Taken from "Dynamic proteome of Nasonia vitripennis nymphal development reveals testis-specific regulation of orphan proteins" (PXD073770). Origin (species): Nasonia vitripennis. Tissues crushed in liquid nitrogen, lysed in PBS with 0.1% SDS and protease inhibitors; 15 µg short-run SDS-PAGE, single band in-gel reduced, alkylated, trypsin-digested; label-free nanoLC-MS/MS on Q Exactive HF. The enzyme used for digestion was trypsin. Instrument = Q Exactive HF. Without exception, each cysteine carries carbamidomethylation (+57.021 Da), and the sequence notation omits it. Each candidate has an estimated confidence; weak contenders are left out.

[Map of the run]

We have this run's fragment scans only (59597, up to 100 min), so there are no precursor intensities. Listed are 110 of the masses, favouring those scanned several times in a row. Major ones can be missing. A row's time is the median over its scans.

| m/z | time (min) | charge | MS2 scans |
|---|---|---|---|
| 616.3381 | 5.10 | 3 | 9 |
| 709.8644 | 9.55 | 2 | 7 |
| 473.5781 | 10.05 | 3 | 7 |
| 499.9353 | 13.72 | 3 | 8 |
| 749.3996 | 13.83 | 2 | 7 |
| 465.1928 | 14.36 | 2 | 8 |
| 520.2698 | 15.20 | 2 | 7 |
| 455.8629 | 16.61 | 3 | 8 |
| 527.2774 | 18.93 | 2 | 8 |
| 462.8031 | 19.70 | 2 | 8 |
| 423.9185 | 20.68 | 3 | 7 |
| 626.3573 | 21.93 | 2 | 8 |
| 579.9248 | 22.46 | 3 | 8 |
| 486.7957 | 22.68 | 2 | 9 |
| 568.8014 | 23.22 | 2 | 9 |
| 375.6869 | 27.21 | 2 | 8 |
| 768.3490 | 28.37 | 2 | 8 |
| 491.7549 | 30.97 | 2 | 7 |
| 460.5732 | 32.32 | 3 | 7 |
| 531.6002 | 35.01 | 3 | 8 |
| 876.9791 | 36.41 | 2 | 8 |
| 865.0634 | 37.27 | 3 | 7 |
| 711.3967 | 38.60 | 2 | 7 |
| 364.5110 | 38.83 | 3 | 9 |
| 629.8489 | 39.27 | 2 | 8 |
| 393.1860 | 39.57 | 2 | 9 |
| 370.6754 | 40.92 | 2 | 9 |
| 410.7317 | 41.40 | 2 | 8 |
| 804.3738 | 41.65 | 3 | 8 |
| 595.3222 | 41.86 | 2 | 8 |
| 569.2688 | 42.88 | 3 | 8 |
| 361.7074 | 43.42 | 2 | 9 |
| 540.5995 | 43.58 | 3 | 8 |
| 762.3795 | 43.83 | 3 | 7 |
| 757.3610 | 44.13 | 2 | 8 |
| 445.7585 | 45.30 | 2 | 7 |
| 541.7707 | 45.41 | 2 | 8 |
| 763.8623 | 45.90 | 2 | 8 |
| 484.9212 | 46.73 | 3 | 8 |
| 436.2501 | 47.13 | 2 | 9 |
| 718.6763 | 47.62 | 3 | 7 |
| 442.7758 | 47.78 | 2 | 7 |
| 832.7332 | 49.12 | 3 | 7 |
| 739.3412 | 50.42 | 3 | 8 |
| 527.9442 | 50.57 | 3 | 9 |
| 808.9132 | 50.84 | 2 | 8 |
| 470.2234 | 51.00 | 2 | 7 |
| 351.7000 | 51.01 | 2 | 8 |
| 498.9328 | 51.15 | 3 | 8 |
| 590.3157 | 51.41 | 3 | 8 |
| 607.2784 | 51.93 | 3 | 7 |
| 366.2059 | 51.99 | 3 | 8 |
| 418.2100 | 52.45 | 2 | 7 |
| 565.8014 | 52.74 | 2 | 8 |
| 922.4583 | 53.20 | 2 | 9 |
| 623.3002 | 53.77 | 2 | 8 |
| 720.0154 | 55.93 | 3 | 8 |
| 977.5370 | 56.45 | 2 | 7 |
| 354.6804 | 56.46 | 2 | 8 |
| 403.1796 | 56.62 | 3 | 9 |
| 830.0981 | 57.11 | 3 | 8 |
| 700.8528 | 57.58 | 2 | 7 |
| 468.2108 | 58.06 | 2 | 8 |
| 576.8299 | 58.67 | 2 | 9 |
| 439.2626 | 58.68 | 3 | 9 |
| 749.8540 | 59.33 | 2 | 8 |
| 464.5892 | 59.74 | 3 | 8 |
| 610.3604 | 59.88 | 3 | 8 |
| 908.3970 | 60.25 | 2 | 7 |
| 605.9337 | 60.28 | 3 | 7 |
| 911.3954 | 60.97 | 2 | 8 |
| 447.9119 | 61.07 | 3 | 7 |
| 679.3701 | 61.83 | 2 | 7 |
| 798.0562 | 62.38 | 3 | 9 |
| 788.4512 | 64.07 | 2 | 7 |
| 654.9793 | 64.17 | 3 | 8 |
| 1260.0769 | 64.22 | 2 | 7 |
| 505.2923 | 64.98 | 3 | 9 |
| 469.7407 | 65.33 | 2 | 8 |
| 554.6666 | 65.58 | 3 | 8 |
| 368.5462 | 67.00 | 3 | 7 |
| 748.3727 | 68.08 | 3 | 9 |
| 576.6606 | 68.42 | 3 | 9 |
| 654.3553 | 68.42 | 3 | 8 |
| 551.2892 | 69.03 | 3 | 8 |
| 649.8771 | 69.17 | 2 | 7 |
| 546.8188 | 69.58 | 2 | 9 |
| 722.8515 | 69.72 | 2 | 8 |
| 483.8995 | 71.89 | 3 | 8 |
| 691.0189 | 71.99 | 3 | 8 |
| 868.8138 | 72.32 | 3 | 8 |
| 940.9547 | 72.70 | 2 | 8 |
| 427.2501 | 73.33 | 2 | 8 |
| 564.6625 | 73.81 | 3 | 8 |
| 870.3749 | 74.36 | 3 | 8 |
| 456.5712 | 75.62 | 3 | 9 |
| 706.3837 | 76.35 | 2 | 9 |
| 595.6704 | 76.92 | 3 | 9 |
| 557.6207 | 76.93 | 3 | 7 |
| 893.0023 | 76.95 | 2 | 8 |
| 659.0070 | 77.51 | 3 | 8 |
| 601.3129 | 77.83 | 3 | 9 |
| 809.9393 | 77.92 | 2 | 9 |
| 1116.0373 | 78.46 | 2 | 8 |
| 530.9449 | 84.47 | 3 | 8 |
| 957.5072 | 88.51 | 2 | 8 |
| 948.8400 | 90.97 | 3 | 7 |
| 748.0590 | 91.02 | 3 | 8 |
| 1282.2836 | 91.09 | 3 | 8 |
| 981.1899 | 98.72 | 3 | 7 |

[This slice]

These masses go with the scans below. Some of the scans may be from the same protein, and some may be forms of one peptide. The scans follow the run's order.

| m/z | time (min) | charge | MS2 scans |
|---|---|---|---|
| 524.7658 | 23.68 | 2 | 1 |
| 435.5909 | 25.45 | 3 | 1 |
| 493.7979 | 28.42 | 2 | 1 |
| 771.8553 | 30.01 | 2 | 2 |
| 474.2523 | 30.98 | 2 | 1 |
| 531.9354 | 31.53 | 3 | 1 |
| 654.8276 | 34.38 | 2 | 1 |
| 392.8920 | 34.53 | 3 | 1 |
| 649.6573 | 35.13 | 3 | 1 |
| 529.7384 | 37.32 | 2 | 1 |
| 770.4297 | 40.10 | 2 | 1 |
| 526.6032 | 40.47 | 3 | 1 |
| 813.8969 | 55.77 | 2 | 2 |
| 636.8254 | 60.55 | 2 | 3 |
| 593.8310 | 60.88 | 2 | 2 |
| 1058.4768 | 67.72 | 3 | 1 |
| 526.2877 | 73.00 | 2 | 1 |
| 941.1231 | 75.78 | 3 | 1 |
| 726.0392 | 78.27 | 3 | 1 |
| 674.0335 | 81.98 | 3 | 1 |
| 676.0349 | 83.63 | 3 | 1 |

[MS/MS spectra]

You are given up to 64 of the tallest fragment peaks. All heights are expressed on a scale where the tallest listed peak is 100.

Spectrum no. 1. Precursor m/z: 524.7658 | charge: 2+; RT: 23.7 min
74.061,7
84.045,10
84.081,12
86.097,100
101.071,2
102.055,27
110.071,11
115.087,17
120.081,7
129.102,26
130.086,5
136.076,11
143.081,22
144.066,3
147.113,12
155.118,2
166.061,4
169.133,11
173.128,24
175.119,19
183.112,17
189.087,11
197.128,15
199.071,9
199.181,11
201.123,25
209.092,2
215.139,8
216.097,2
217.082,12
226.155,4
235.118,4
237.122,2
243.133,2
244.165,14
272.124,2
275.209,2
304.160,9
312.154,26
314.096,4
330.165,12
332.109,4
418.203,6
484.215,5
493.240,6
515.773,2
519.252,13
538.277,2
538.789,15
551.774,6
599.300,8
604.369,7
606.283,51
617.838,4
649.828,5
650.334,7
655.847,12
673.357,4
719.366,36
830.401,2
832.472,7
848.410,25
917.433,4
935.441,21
What it could be:
1. LSELSTNER (0.99)
Ion assignments:
imm(L/I) 86.097
y(5) 606.283
y(6) 719.366
imm(E) 102.055
b(3)-H2O 312.154
y(7) 848.410
b(2) 201.123
a(2) 173.128
y(8) 935.441
y(1) 175.119
b(2)-H2O 183.112
y(4) 519.252
internal SE 217.082
b(3) 330.165
internal ST 189.087
imm(E-H2O) 84.045
y(2) 304.160
internal SE-H2O 199.071
internal EL-CO 215.139
imm(T) 74.061
y(3) 418.203
y(8)-H2O 917.433
internal TN 216.097
internal EL 243.133
y(7)-H2O 830.401

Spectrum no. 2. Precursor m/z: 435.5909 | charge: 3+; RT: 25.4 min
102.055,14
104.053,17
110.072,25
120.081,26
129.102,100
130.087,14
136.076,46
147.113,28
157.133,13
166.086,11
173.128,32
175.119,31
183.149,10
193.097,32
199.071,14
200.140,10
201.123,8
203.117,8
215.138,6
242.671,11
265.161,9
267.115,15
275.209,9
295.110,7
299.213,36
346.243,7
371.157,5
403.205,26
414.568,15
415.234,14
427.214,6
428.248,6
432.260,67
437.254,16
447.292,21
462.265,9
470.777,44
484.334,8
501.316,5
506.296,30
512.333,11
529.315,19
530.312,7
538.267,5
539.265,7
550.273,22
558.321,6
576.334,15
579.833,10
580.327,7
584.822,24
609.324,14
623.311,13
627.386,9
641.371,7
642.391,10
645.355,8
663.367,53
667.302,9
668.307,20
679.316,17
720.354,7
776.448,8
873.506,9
What it could be:
1. KFGVPLSETAKK (0.99)
Ion assignments:
y(1)-H2O 129.102
b(4) 432.260
y(6) 663.367
y(10)-H2O++ 506.296
y(1) 147.113
imm(F) 120.081
y(4) 447.292
b(5) 529.315
y(8)++ 437.254
y(5) 576.334
imm(E) 102.055
y(1)-NH3 130.087
b(4)-NH3 415.234
b(11)++ 579.833
b(6) 642.391
y(8) 873.506
b(5)++ 265.161
y(2) 275.209
y(6)-H2O 645.355
y(7) 776.448
y(3) 346.243
y(11)-NH3++ 580.327
y(8)-H2O++ 428.248
y(5)-H2O 558.321
a(5) 501.316
Apparently also in the isolation window: RKGGIIEFGGNR (3+, m/z 435.25): y(1) 175.119, y(4) 403.205, b(5) 512.333, y(5) 550.273, y(6) 679.316

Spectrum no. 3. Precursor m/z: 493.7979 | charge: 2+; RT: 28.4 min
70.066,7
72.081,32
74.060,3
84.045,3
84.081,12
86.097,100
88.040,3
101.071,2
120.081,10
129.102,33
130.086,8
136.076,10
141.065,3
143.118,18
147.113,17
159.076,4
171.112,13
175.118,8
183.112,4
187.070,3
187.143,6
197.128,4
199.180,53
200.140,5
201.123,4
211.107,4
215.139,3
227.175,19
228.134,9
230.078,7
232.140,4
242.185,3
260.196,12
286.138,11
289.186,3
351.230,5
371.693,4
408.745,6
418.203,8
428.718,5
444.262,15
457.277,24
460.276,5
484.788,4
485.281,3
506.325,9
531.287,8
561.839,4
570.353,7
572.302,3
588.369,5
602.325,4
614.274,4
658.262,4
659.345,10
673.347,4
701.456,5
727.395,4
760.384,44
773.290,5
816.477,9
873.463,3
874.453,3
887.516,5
What it could be:
1. VADLKAELK (0.99)
Ion assignments:
imm(L/I) 86.097
y(1)-H2O 129.102
imm(V) 72.081
a(2) 143.118
y(1) 147.113
y(8)++ 444.262
b(2) 171.112
y(2) 260.196
imm(K-NH3) 84.081
b(3) 286.138
y(7) 816.477
y(1)-NH3 130.086
y(5)-H2O 570.353
y(7)++ 408.745
y(6) 701.456
y(6)++ 351.230
internal KA 200.140
y(5) 588.369
y(8) 887.516
y(4) 460.276
precursor-H2O++ 484.788
internal AD-CO 159.076
b(7) 727.395
precursor-NH3++ 485.281
imm(E-H2O) 84.045
y(2)-H2O 242.185
imm(D) 88.040
internal AD 187.070
Apparently also in the isolation window: LLSTDPAAAK (2+, m/z 493.78): b(2) 227.175, y(3) 289.186, y(5) 457.277, y(6) 572.302, y(7) 673.347, y(8) 760.384, y(9) 873.463

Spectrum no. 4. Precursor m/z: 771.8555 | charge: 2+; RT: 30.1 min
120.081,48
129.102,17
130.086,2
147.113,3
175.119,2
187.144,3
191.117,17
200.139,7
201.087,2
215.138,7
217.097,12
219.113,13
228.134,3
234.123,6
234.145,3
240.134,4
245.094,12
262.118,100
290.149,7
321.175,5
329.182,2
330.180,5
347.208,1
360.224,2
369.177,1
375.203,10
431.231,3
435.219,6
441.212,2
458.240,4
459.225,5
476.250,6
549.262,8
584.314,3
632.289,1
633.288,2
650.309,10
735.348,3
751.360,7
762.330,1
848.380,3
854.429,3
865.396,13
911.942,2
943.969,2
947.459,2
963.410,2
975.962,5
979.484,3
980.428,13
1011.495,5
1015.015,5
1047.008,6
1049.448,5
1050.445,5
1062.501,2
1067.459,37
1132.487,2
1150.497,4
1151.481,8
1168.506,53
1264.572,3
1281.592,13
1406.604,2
What it could be:
1. FNITSDNTTNNSSK (0.99)
Ion assignments:
b(2) 262.118
y(11) 1168.506
imm(F) 120.081
y(10) 1067.459
y(1)-H2O 129.102
y(8) 865.396
y(9) 980.428
y(12) 1281.592
b(2)-NH3 245.094
y(6) 650.309
b(3) 375.203
y(5) 549.262
y(11)-NH3 1151.481
internal IT 215.138
y(7) 751.360
internal NI-CO 200.139
b(4) 476.250
a(2) 234.123
y(4) 435.219
b(4)-NH3 459.225
y(10)-H2O 13C 1050.445
y(10)-H2O 1049.448
y(3) 321.175
y(11)-H2O 1150.497
b(4)-H2O 458.240
y(1) 147.113
y(2) 234.145
y(12)-NH3 1264.572
y(8)-NH3 848.380
internal IT-CO 187.144
internal NI 228.134
internal NIT 329.182
y(1)-NH3 130.086
y(6)-NH3 633.288
a(3) 347.208

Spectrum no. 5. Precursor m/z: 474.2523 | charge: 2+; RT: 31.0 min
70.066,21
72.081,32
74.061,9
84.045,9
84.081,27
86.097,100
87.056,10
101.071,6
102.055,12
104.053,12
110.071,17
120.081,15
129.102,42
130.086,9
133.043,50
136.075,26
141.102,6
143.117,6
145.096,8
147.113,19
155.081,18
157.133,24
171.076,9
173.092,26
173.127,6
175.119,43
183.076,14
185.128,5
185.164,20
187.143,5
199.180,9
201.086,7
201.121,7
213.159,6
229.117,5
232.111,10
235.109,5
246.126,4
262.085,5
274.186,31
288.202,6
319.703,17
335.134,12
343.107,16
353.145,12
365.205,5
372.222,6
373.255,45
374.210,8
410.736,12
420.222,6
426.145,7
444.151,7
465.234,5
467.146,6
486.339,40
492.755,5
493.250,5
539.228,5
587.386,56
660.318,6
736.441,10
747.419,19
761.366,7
What it could be:
1. EACTLVVR (0.99)
Ion assignments:
imm(L/I) 86.097
y(5) 587.386
imm(C(cam)) 133.043
y(3) 373.255
y(1) 175.119
y(4) 486.339
imm(V) 72.081
y(2) 274.186
a(2) 173.092
internal LV-CO 185.164
y(6) 747.419
b(3)-H2O 343.107
b(2)-H2O 183.076
a(1) 102.055
imm(T) 74.061
imm(E-H2O) 84.045
y(6)++ 374.210
b(4)-H2O 444.151
b(2) 201.086
internal LV 213.159
internal CT 262.085
y(6)-H2O++ 365.205

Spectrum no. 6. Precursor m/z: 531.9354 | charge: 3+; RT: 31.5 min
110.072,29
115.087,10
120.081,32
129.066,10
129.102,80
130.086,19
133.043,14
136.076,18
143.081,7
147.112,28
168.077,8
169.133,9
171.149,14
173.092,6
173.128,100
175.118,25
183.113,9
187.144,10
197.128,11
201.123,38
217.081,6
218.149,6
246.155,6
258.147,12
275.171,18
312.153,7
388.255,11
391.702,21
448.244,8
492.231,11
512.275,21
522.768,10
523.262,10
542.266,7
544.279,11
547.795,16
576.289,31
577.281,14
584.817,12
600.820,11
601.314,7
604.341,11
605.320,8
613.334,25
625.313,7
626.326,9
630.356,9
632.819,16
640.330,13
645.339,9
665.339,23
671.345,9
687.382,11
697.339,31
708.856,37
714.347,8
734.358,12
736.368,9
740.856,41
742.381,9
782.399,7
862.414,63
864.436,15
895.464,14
What it could be:
1. LSELSTNERLEM[Oxidation]R (0.90)
Ion assignments:
a(2) 173.128
y(12)++ 740.856
b(2) 201.123
y(12)-CH4SO++ 708.856
y(11)++ 697.339
y(1) 175.118
y(11)-CH4SO++ 665.339
b(5)-H2O 512.275
y(10)++ 632.819
y(10)-CH4SO++ 600.820
b(2)-H2O 183.113
b(3)-H2O 312.153

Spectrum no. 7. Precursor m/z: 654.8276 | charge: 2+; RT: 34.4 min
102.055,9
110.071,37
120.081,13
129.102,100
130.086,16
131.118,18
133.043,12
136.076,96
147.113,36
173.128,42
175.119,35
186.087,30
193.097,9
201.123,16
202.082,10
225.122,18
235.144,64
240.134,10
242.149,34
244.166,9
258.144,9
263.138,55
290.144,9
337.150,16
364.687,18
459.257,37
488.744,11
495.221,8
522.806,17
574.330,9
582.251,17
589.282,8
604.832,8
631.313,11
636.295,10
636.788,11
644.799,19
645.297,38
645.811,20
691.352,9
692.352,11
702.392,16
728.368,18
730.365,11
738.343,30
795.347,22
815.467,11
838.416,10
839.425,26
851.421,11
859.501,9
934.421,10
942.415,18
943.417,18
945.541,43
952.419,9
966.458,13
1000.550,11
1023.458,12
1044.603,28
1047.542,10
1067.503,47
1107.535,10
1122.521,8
What it could be:
1. IQTDIGVSTCSK (0.99)
Ion assignments:
y(1)-H2O 129.102
y(10) 1067.503
y(1) 147.113
b(2) 242.149
y(7) 738.343
precursor-H2O++ 645.811
b(2)-NH3 225.122
y(5) 582.251
y(1)-NH3 130.086
y(9) 966.458
imm(C(cam)) 133.043
y(8) 851.421
y(11)-H2O++ 589.282
y(4) 495.221

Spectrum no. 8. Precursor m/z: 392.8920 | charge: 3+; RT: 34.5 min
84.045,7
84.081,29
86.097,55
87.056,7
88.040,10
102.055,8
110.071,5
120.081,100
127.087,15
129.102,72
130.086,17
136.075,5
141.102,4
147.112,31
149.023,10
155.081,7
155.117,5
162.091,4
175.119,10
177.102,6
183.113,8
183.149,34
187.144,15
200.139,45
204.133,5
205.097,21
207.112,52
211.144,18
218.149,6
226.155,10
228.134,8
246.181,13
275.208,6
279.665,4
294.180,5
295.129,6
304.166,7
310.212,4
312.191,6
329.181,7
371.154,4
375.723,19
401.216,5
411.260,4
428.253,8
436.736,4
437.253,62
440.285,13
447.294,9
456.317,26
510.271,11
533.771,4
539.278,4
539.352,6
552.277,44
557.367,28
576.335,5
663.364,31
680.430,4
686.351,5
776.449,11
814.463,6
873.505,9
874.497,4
Against scan 2, the neutral mass is about 128.10 Da lighter. The peaks in common include that scan's y(1), y(2), y(4), y(5), y(6), y(7), y(8) and y(8)++. Moved by the same mass: that scan's b(4) to 304.166 (b(3) here), b(5) to 401.216 (b(4) here).
What it could be:
1. FGVPLSETAKK (0.99)
Ion assignments:
imm(F) 120.081
y(1)-H2O 129.102
y(8)++ 437.253
imm(L/I) 86.097
y(1) 147.112
y(6) 663.364
imm(K-NH3) 84.081
b(2) 205.097
y(1)-NH3 130.086
y(7) 776.449
y(4) 447.294
y(8) 873.505
y(8)-H2O++ 428.253
imm(E) 102.055
imm(E-H2O) 84.045
b(3) 304.166
y(2) 275.208
a(2) 177.102
b(4) 401.216
y(5) 576.335
y(5)-H2O++ 279.665
internal VPL 310.212

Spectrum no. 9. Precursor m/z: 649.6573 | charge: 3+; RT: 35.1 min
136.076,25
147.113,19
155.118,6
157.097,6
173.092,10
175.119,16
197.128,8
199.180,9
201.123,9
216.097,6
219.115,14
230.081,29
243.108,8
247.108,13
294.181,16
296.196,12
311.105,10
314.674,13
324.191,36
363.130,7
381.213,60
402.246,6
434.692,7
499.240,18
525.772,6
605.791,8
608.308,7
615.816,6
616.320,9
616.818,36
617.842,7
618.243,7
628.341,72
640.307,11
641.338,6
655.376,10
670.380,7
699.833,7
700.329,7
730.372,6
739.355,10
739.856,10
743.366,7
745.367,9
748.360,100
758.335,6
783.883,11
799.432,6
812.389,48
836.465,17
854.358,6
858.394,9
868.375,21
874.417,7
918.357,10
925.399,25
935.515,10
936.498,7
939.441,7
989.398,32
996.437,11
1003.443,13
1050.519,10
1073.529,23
What it could be:
1. [Gln->pyro-Glu]-QLVGAPTSHSKDDPEVQR (0.99)
Ion assignments:
y(13)++ 748.360
y(5) 628.341
b(4) 381.213
y(15)++ 812.389
b(3) 324.191
y(9) 1073.529
y(1) 175.119
y(5)++ 314.674
a(3) 296.196
y(14)++ 783.883
y(11)-H2O++ 640.307
y(13)-H2O++ 13C 739.856
y(13)-H2O++ 739.355
y(7) 858.394
a(2) 197.128
y(10)++ 605.791
y(6) 743.366
b(14)-NH3++ 700.329
y(12)++ 699.833
y(3) 402.246
internal VG 157.097

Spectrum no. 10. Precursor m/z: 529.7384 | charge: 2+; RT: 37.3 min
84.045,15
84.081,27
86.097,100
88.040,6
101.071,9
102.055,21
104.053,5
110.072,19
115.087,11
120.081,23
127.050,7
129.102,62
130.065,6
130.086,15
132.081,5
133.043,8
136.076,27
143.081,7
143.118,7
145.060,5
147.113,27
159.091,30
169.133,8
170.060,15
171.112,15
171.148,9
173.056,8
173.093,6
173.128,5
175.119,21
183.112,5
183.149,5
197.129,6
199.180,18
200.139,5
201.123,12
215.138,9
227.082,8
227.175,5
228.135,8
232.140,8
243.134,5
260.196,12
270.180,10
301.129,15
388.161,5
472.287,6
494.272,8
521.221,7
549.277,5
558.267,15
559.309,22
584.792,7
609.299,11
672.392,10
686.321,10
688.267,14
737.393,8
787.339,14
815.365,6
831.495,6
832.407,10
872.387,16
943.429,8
What it could be:
1. WGEQGYYR (0.99)
Ion assignments:
imm(W) 159.091
imm(Y) 136.076
imm(E) 102.055
y(1) 175.119
y(7) 872.387
y(4) 558.267
imm(E-H2O) 84.045
y(5) 686.321
imm(Q) 101.071
precursor-NH3++ 521.221
y(6) 815.365

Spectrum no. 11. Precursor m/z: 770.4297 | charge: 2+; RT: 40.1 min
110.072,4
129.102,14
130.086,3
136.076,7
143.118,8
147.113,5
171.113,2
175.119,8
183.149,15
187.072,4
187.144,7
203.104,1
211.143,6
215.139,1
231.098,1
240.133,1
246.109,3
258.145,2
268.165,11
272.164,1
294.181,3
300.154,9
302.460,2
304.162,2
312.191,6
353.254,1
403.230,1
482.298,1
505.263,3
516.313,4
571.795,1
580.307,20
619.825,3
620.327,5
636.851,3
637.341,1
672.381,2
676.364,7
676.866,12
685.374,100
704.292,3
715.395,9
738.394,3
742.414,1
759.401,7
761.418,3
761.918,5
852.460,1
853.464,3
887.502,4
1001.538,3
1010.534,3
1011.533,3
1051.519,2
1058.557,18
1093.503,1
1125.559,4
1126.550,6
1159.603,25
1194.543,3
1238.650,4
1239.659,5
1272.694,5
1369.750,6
What it could be:
1. GLPITGNKNELVER (0.99)
Ion assignments:
y(12)++ 685.374
y(10) 1159.603
y(10)++ 580.307
y(9) 1058.557
internal LP-CO 183.149
y(12)-NH3++ 676.866
b(3) 268.165
a(2) 143.118
y(1) 175.119
y(6) 759.401
internal IT-CO 187.144
y(12)-H2O++ 676.364
internal LP 211.143
y(12) 1369.750
internal PIT 312.191
y(11) 1272.694
precursor-NH3++ 761.918
y(7) 887.502
y(4) 516.313
y(8) 1001.538
y(11)++ 636.851
precursor-H2O++ 761.418
internal PIT-H2O 294.181
b(2) 171.113
y(2) 304.162
y(3) 403.230
y(10)-NH3++ 571.795
internal IT 215.139
b(5) 482.298

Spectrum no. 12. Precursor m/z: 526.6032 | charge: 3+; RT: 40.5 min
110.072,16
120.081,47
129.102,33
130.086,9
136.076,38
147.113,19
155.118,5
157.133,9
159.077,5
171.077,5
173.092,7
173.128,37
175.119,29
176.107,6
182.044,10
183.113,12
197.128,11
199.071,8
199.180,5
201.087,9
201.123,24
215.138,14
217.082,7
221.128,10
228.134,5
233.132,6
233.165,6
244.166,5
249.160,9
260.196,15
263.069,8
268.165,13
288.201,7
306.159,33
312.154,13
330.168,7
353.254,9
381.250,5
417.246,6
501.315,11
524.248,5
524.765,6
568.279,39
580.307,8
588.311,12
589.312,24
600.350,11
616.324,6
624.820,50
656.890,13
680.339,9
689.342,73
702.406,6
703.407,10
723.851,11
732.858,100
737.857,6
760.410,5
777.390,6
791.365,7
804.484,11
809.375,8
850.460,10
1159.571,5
Relative to scan 6, the neutral mass is about 16.00 Da lighter. The peaks in common include that scan's b(2) and y(1). Moved by the same mass, divided by the ion's charge: that scan's y(10)++ to 624.820, y(11)++ to 689.342, y(12)++ to 732.858.
What it could be:
1. LSELSTNERLEMR (0.99)
Ion assignments:
y(12)++ 732.858
y(11)++ 689.342
y(10)++ 624.820
y(9)++ 568.279
a(2) 173.128
y(2) 306.159
y(1) 175.119
b(2) 201.123
b(3)-H2O 312.154
b(2)-H2O 183.113
y(12)-H2O++ 723.851
y(11)-H2O++ 680.339
internal SE-H2O 199.071
b(3) 330.168
internal SE 217.082
y(8)++ 524.765

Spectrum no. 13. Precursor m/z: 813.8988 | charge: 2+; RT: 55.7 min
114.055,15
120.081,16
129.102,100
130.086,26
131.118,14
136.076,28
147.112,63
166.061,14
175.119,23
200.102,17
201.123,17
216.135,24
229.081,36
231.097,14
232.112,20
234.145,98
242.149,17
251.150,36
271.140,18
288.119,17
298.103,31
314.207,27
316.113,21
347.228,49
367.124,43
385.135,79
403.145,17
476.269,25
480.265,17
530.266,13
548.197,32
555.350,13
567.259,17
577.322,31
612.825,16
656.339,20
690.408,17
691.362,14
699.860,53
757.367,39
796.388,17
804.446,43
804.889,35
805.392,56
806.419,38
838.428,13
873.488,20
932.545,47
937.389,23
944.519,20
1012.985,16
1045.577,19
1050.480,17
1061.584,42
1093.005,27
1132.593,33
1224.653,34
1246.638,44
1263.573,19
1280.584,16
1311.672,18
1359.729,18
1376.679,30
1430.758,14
What it could be:
1. [Acetyl]-ADSSYEKNLTELSK (0.99)
Ion assignments:
y(1)-H2O 129.102
y(2) 234.145
b(4)-H2O 385.135
y(1) 147.112
precursor-NH3++ 805.392
y(12)++ 699.860
y(3) 347.228
y(8) 932.545
y(7) 804.446
y(9) 1061.584
y(13)++ 757.367
b(2) 229.081
precursor-H2O++ 804.889
y(10) 1224.653
b(5)-H2O 548.197
y(5) 577.322
b(3)-H2O 298.103
imm(Y) 136.076
y(1)-NH3 130.086
y(4) 476.269
y(2)-H2O 216.135
b(8) 937.389
b(3) 316.113
y(11)++ 656.339
y(11) 1311.672
a(3) 288.119
y(6) 690.408
internal LS 201.123
b(10)-H2O++ 567.259
b(9) 1050.480
b(4) 403.145
b(11) 1280.584
y(10)++ 612.825
b(1) 114.055
internal TE 231.097

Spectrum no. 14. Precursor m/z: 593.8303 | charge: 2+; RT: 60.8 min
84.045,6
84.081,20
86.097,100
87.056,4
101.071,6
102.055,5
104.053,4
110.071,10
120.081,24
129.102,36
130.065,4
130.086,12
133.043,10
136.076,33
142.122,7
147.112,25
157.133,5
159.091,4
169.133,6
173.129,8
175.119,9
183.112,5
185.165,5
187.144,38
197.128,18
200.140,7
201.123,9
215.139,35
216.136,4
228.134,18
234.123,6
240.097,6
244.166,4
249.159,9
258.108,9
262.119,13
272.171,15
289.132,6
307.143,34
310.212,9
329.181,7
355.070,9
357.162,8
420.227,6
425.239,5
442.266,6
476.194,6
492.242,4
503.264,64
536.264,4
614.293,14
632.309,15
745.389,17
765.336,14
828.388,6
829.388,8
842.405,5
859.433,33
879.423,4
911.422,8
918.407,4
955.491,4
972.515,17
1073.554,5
What it could be:
1. LTLNLEPVCK (0.99)
Ion assignments:
imm(L/I) 86.097
y(4) 503.264
a(2) 187.144
y(1)-H2O 129.102
b(2) 215.139
y(2) 307.143
y(7) 859.433
y(1) 147.112
imm(K-NH3) 84.081
b(2)-H2O 197.128
internal LN 228.134
y(8) 972.515
y(6) 745.389
y(5) 632.309
y(5)-H2O 614.293
y(1)-NH3 130.086
imm(C(cam)) 133.043
b(3)-H2O 310.212
internal LN-CO 200.140
internal TLN 329.181
imm(E-H2O) 84.045
b(4) 442.266
y(2)-H2O 289.132
imm(E) 102.055
y(7)-NH3 842.405
y(9) 1073.554
b(4)-NH3 425.239
imm(N) 87.056
y(8)-NH3 955.491

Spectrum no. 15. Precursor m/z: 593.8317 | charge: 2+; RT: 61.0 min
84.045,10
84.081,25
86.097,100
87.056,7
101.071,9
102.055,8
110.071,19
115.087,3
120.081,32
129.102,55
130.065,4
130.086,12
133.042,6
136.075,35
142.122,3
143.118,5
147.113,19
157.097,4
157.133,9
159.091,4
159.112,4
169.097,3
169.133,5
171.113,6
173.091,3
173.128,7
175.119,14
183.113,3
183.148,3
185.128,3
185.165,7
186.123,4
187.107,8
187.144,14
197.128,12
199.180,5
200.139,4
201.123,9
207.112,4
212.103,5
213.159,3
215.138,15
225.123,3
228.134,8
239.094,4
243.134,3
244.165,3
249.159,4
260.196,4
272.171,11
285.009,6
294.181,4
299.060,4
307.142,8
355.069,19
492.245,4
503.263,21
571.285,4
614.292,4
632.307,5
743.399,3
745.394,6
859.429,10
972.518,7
The same precursor as scan 14 and at about the same time. Recurring here: scan 14's b(2), y(1), y(2), y(4), y(5), y(6), y(7) and y(8).
What it could be:
1. LTLNLEPVCK (0.99)
Ion assignments:
imm(L/I) 86.097
y(1)-H2O 129.102
imm(K-NH3) 84.081
y(4) 503.263
y(1) 147.113
b(2) 215.138
a(2) 187.144
y(1)-NH3 130.086
b(2)-H2O 197.128
imm(E-H2O) 84.045
y(7) 859.429
y(2) 307.142
imm(E) 102.055
y(8) 972.518
imm(N) 87.056
imm(C(cam)) 133.042
y(6) 745.394
y(5) 632.307
y(5)-H2O 614.292

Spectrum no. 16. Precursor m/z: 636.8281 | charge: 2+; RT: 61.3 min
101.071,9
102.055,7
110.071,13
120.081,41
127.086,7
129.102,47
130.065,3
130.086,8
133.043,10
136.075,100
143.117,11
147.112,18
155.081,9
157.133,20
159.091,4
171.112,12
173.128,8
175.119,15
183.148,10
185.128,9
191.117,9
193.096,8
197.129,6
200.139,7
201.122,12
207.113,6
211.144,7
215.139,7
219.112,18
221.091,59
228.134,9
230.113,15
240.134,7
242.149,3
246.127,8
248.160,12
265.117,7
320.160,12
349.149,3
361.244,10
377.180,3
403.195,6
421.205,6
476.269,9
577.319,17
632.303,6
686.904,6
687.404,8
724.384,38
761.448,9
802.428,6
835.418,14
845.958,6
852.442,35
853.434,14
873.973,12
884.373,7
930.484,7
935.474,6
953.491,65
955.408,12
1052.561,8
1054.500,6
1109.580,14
What it could be:
1. YGVTQFTDLTK (0.99)
Ion assignments:
imm(Y) 136.075
y(8) 953.491
b(2) 221.091
y(1)-H2O 129.102
imm(F) 120.081
y(6) 724.384
y(7) 852.442
y(1) 147.112
y(5) 577.319
internal TQ 230.113
y(10) 1109.580
y(7)-NH3 835.418
y(2) 248.160
internal VT 201.122
b(3) 320.160
y(3) 361.244
y(4) 476.269
imm(Q) 101.071
a(2) 193.096
internal VT-CO 173.128
y(9) 1052.561
y(1)-NH3 130.086
internal LT 215.139
b(4)-H2O 403.195
y(8)-H2O 935.474
b(4) 421.205
internal LT-H2O 197.129
internal TQF 377.180

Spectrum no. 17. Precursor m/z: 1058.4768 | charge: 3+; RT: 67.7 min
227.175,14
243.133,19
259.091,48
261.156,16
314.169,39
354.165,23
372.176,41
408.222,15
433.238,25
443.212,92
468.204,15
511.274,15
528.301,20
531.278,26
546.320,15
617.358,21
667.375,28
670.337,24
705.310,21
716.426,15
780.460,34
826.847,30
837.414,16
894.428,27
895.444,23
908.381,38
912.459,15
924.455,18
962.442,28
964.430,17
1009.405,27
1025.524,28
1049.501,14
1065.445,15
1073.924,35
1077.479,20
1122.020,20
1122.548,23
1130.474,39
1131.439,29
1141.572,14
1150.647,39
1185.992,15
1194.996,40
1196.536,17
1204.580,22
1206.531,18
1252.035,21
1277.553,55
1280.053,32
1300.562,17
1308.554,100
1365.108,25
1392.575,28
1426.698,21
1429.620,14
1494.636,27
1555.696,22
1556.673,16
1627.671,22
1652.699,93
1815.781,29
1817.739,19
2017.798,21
What it could be:
1. AIEELGGLELESDYPYDAEDEKCHFNK as its M+2 isotope (0.99)
Ion assignments:
y(22)++ 1308.554
y(13) 1652.699
b(4) 443.212
y(10) 1277.553
internal EE 259.091
internal IEE 372.176
y(19)++ 1194.996
b(3) 314.169
y(18)++ 1130.474
y(14)++ 908.381
y(17)++ 1073.924
y(21)++ 1280.053
y(13)++ 826.847
y(14) 1815.781
y(11) 1392.575
y(7) 962.442
y(16)++ 1009.405
y(23)++ 1365.108
b(7) 670.337
internal IEE-H2O 354.165
y(16) 2017.798
y(5) 705.310
y(8) 1077.479
internal IE 243.133
y(9) 1206.531
y(2) 261.156
b(9) 912.459
y(3) 408.222
y(19)-H2O++ 1185.992
y(24)++ 1429.620

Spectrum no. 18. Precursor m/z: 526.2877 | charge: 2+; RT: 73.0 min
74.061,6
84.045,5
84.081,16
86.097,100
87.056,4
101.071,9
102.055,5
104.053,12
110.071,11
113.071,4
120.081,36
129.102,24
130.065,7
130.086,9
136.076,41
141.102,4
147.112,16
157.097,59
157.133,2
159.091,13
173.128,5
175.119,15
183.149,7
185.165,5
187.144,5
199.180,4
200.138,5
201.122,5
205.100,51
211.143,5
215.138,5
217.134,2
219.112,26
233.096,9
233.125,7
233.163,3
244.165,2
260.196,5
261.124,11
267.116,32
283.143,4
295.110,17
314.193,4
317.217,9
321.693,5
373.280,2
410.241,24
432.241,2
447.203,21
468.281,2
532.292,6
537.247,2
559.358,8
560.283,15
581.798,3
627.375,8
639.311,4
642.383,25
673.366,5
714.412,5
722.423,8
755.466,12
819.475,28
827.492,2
What it could be:
1. TMPYWIIK (0.99)
Ion assignments:
imm(L/I) 86.097
a(2) 205.100
imm(Y) 136.076
y(6) 819.475
y(1)-H2O 129.102
y(6)++ 410.241
internal PYW 447.203
y(1) 147.112
imm(K-NH3) 84.081
internal PYWI 560.283
imm(W) 159.091
imm(M) 104.053
internal PY 261.124
y(1)-NH3 130.086
b(2) 233.096
y(5) 722.423
y(4) 559.358
a(1) 74.061
y(2) 260.196
internal PYWII 673.366
y(3) 373.280
Apparently also in the isolation window: YMLPLDGLK (2+, m/z 525.29): b(2) 295.110, y(3) 317.217, y(4) 432.241, y(6) 642.383, y(7) 755.466

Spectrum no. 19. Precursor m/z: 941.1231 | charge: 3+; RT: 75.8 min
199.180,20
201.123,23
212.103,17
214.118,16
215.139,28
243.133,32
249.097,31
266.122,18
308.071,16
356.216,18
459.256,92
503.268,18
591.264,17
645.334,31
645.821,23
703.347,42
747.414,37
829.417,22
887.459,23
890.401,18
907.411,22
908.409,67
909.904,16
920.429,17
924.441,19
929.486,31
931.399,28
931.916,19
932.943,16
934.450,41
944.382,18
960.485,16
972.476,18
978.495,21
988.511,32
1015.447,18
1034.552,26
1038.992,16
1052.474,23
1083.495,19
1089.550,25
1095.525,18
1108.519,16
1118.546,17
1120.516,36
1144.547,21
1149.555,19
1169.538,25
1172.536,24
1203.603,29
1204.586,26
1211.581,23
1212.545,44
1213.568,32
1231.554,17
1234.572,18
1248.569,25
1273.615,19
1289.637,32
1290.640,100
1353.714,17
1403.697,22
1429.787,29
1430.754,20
What it could be:
1. QHEQGVIDVLHDSIQCMELQPQSK as its M+2 isotope (0.75)
2. QHEQ[Deamidated]GVIDVLHDSIQCMELQPQSK as its M+1 isotope (0.15)
Ion assignments (best match):
y(4) 459.256
b(8) 13C 908.409
precursor-H2O+++ 934.450
y(9) 1120.516
b(2)-NH3 249.097
y(21)-NH3++ 1204.586
y(10) 1248.569
b(20)-NH3++ 1172.536
b(8) 907.411
b(2) 266.122
b(8)-NH3 890.401
y(10)-NH3 1231.554
b(19)-NH3++ 1108.519
y(8) 960.485

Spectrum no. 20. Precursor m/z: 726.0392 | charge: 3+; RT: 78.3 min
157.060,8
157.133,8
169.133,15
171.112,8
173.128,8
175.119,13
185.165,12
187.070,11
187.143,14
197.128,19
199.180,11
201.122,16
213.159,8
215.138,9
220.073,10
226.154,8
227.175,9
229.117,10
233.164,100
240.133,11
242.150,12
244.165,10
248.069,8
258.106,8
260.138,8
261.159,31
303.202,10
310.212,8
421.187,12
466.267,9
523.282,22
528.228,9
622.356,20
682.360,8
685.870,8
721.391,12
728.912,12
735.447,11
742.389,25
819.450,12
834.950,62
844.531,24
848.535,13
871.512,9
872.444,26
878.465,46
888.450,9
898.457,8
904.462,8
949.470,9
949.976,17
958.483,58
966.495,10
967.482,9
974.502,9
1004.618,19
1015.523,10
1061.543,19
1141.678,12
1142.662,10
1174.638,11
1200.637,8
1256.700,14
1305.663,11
What it could be:
1. FLCSPDSLDHGVLIVGYGVK (0.99)
Ion assignments:
a(2) 233.164
y(16)++ 834.950
y(18)++ 958.483
y(17)++ 878.465
b(2) 261.159
y(5) 523.282
y(6) 622.356
y(10) 1004.618
y(18)-NH3++ 949.976
internal SL 201.122
y(12) 1256.700
y(8) 848.535
internal VL-CO 185.165
y(11) 1141.678
b(3) 421.187
y(14)++ 728.912
internal LI-CO 199.180
y(7) 735.447
b(19)++ 1015.523
internal CS-CO 220.073
y(3) 303.202
internal LD 229.117
internal LI 227.175
internal PDSLD 528.228
y(4) 466.267
y(18)-H2O++ 949.470
internal SL-CO 173.128
internal CS 248.069
internal VL 213.159

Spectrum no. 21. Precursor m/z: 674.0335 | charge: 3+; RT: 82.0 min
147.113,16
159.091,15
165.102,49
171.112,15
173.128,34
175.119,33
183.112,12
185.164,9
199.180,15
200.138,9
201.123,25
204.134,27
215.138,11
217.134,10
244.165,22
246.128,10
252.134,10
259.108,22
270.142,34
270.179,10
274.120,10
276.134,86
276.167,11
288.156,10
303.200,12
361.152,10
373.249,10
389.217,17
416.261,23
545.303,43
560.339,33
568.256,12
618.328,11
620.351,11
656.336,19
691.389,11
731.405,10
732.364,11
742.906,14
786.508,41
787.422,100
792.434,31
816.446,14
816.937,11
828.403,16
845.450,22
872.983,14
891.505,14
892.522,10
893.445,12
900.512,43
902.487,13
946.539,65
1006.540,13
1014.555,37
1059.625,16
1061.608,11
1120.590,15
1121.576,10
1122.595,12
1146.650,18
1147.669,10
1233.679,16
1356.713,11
What it could be:
1. FQIFKDNLNLIEELQR (0.99)
Ion assignments:
y(6) 787.422
b(2) 276.134
y(7) 900.512
y(4) 545.303
y(8) 1014.555
y(1) 175.119
y(3) 416.261
b(2)-NH3 259.108
y(5)-H2O 656.336
b(3) 389.217
b(9) 1120.590
y(14)++ 872.983
y(13)++ 816.446
y(12)++ 742.906
b(8) 1006.540
b(7) 893.445
y(11) 1356.713

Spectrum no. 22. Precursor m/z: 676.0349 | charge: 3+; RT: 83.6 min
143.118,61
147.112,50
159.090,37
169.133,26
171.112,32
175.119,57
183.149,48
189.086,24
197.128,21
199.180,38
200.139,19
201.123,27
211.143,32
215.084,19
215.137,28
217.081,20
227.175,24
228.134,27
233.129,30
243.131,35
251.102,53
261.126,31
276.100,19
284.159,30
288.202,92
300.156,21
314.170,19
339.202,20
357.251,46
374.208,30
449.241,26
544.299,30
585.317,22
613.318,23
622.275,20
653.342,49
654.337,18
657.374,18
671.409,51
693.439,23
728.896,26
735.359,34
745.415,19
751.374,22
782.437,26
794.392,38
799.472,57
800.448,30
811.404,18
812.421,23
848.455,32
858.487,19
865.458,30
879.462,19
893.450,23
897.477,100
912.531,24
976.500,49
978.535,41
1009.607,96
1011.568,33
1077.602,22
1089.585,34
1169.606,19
What it could be:
1. TSLIEIAECPLQSNLPIK (0.99)
Ion assignments:
y(9) 1009.607
y(7) 799.472
y(6) 671.409
y(1) 147.112
y(3) 357.251
b(3)-H2O 284.159
b(5) 544.299
y(7)-NH3 782.437
b(2) 189.086
y(10)++ 585.317
internal PLQ 339.202
internal EIA 314.170
b(6) 657.374

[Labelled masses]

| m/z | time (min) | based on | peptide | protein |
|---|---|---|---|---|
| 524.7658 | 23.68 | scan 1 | LSELSTNER | SAP domain-containing protein (A0A7M7G652) |
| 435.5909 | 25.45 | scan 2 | KFGVPLSETAKK | SAP domain-containing protein (A0A7M7G652) |
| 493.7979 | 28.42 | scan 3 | VADLKAELK | SAP domain-containing protein (A0A7M7G652) |
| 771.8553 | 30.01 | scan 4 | FNITSDNTTNNSSK | SAP domain-containing protein (A0A7M7G652) |
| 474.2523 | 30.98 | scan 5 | EACTLVVR | Cysteine proteinase CG12163 (A0A7M7G8P9) |
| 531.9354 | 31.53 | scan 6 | LSELSTNERLEM[Oxidation]R | SAP domain-containing protein (A0A7M7G652) |
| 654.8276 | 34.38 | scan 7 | IQTDIGVSTCSK | Cysteine proteinase CG12163 (A0A7M7G8P9) |
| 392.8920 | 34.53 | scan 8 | FGVPLSETAKK | SAP domain-containing protein (A0A7M7G652) |
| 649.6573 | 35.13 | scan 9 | [Gln->pyro-Glu]-QLVGAPTSHSKDDPEVQR | Cysteine proteinase CG12163 (A0A7M7G8P9) |
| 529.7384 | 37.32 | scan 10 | WGEQGYYR | Cysteine proteinase CG12163 (A0A7M7G8P9) |
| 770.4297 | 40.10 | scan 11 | GLPITGNKNELVER | SAP domain-containing protein (A0A7M7G652) |
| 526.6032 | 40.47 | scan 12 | LSELSTNERLEMR | SAP domain-containing protein (A0A7M7G652) |
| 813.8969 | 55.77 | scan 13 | [Acetyl]-ADSSYEKNLTELSK | SAP domain-containing protein (A0A7M7G652) |
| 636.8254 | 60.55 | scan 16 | YGVTQFTDLTK | Cysteine proteinase CG12163 (A0A7M7G8P9) |
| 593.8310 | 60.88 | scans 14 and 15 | LTLNLEPVCK | Cysteine proteinase CG12163 (A0A7M7G8P9) |
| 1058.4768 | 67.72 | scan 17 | AIEELGGLELESDYPYDAEDEKCHFNK as its M+2 isotope | Cysteine proteinase CG12163 (A0A7M7G8P9) |
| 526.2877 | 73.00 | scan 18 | TMPYWIIK | Cysteine proteinase CG12163 (A0A7M7G8P9) |
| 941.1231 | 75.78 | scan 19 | QHEQGVIDVLHDSIQCMELQPQSK as its M+2 isotope (uncertain) | Cysteine proteinase CG12163 (A0A7M7G8P9) |
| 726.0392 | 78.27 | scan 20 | FLCSPDSLDHGVLIVGYGVK | Cysteine proteinase CG12163 (A0A7M7G8P9) |
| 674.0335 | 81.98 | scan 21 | FQIFKDNLNLIEELQR | Cysteine proteinase CG12163 (A0A7M7G8P9) |
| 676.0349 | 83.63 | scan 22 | TSLIEIAECPLQSNLPIK | Cysteine proteinase CG12163 (A0A7M7G8P9) |

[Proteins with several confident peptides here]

- Scans 1, 2, 3, 4, 6, 8, 11, 12 and 13: 8 peptides of SAP domain-containing protein (100114158, A0A7M7G652). These scans cover residues 2-15, 18-26, 29-42, 143-155, 158-169 and 176-189 of its 255 residues.
- Scans 5, 7, 9, 10, 14, 15, 16, 17, 18, 19, 20, 21 and 22: 12 peptides of Cysteine proteinase CG12163 (100123649, A0A7M7G8P9). These scans cover residues 82-91, 100-131, 251-268, 594-611, 650-661, 752-767, 775-785, 890-916, 968-987, 995-1002 and 1009-1016 of its 1036 residues.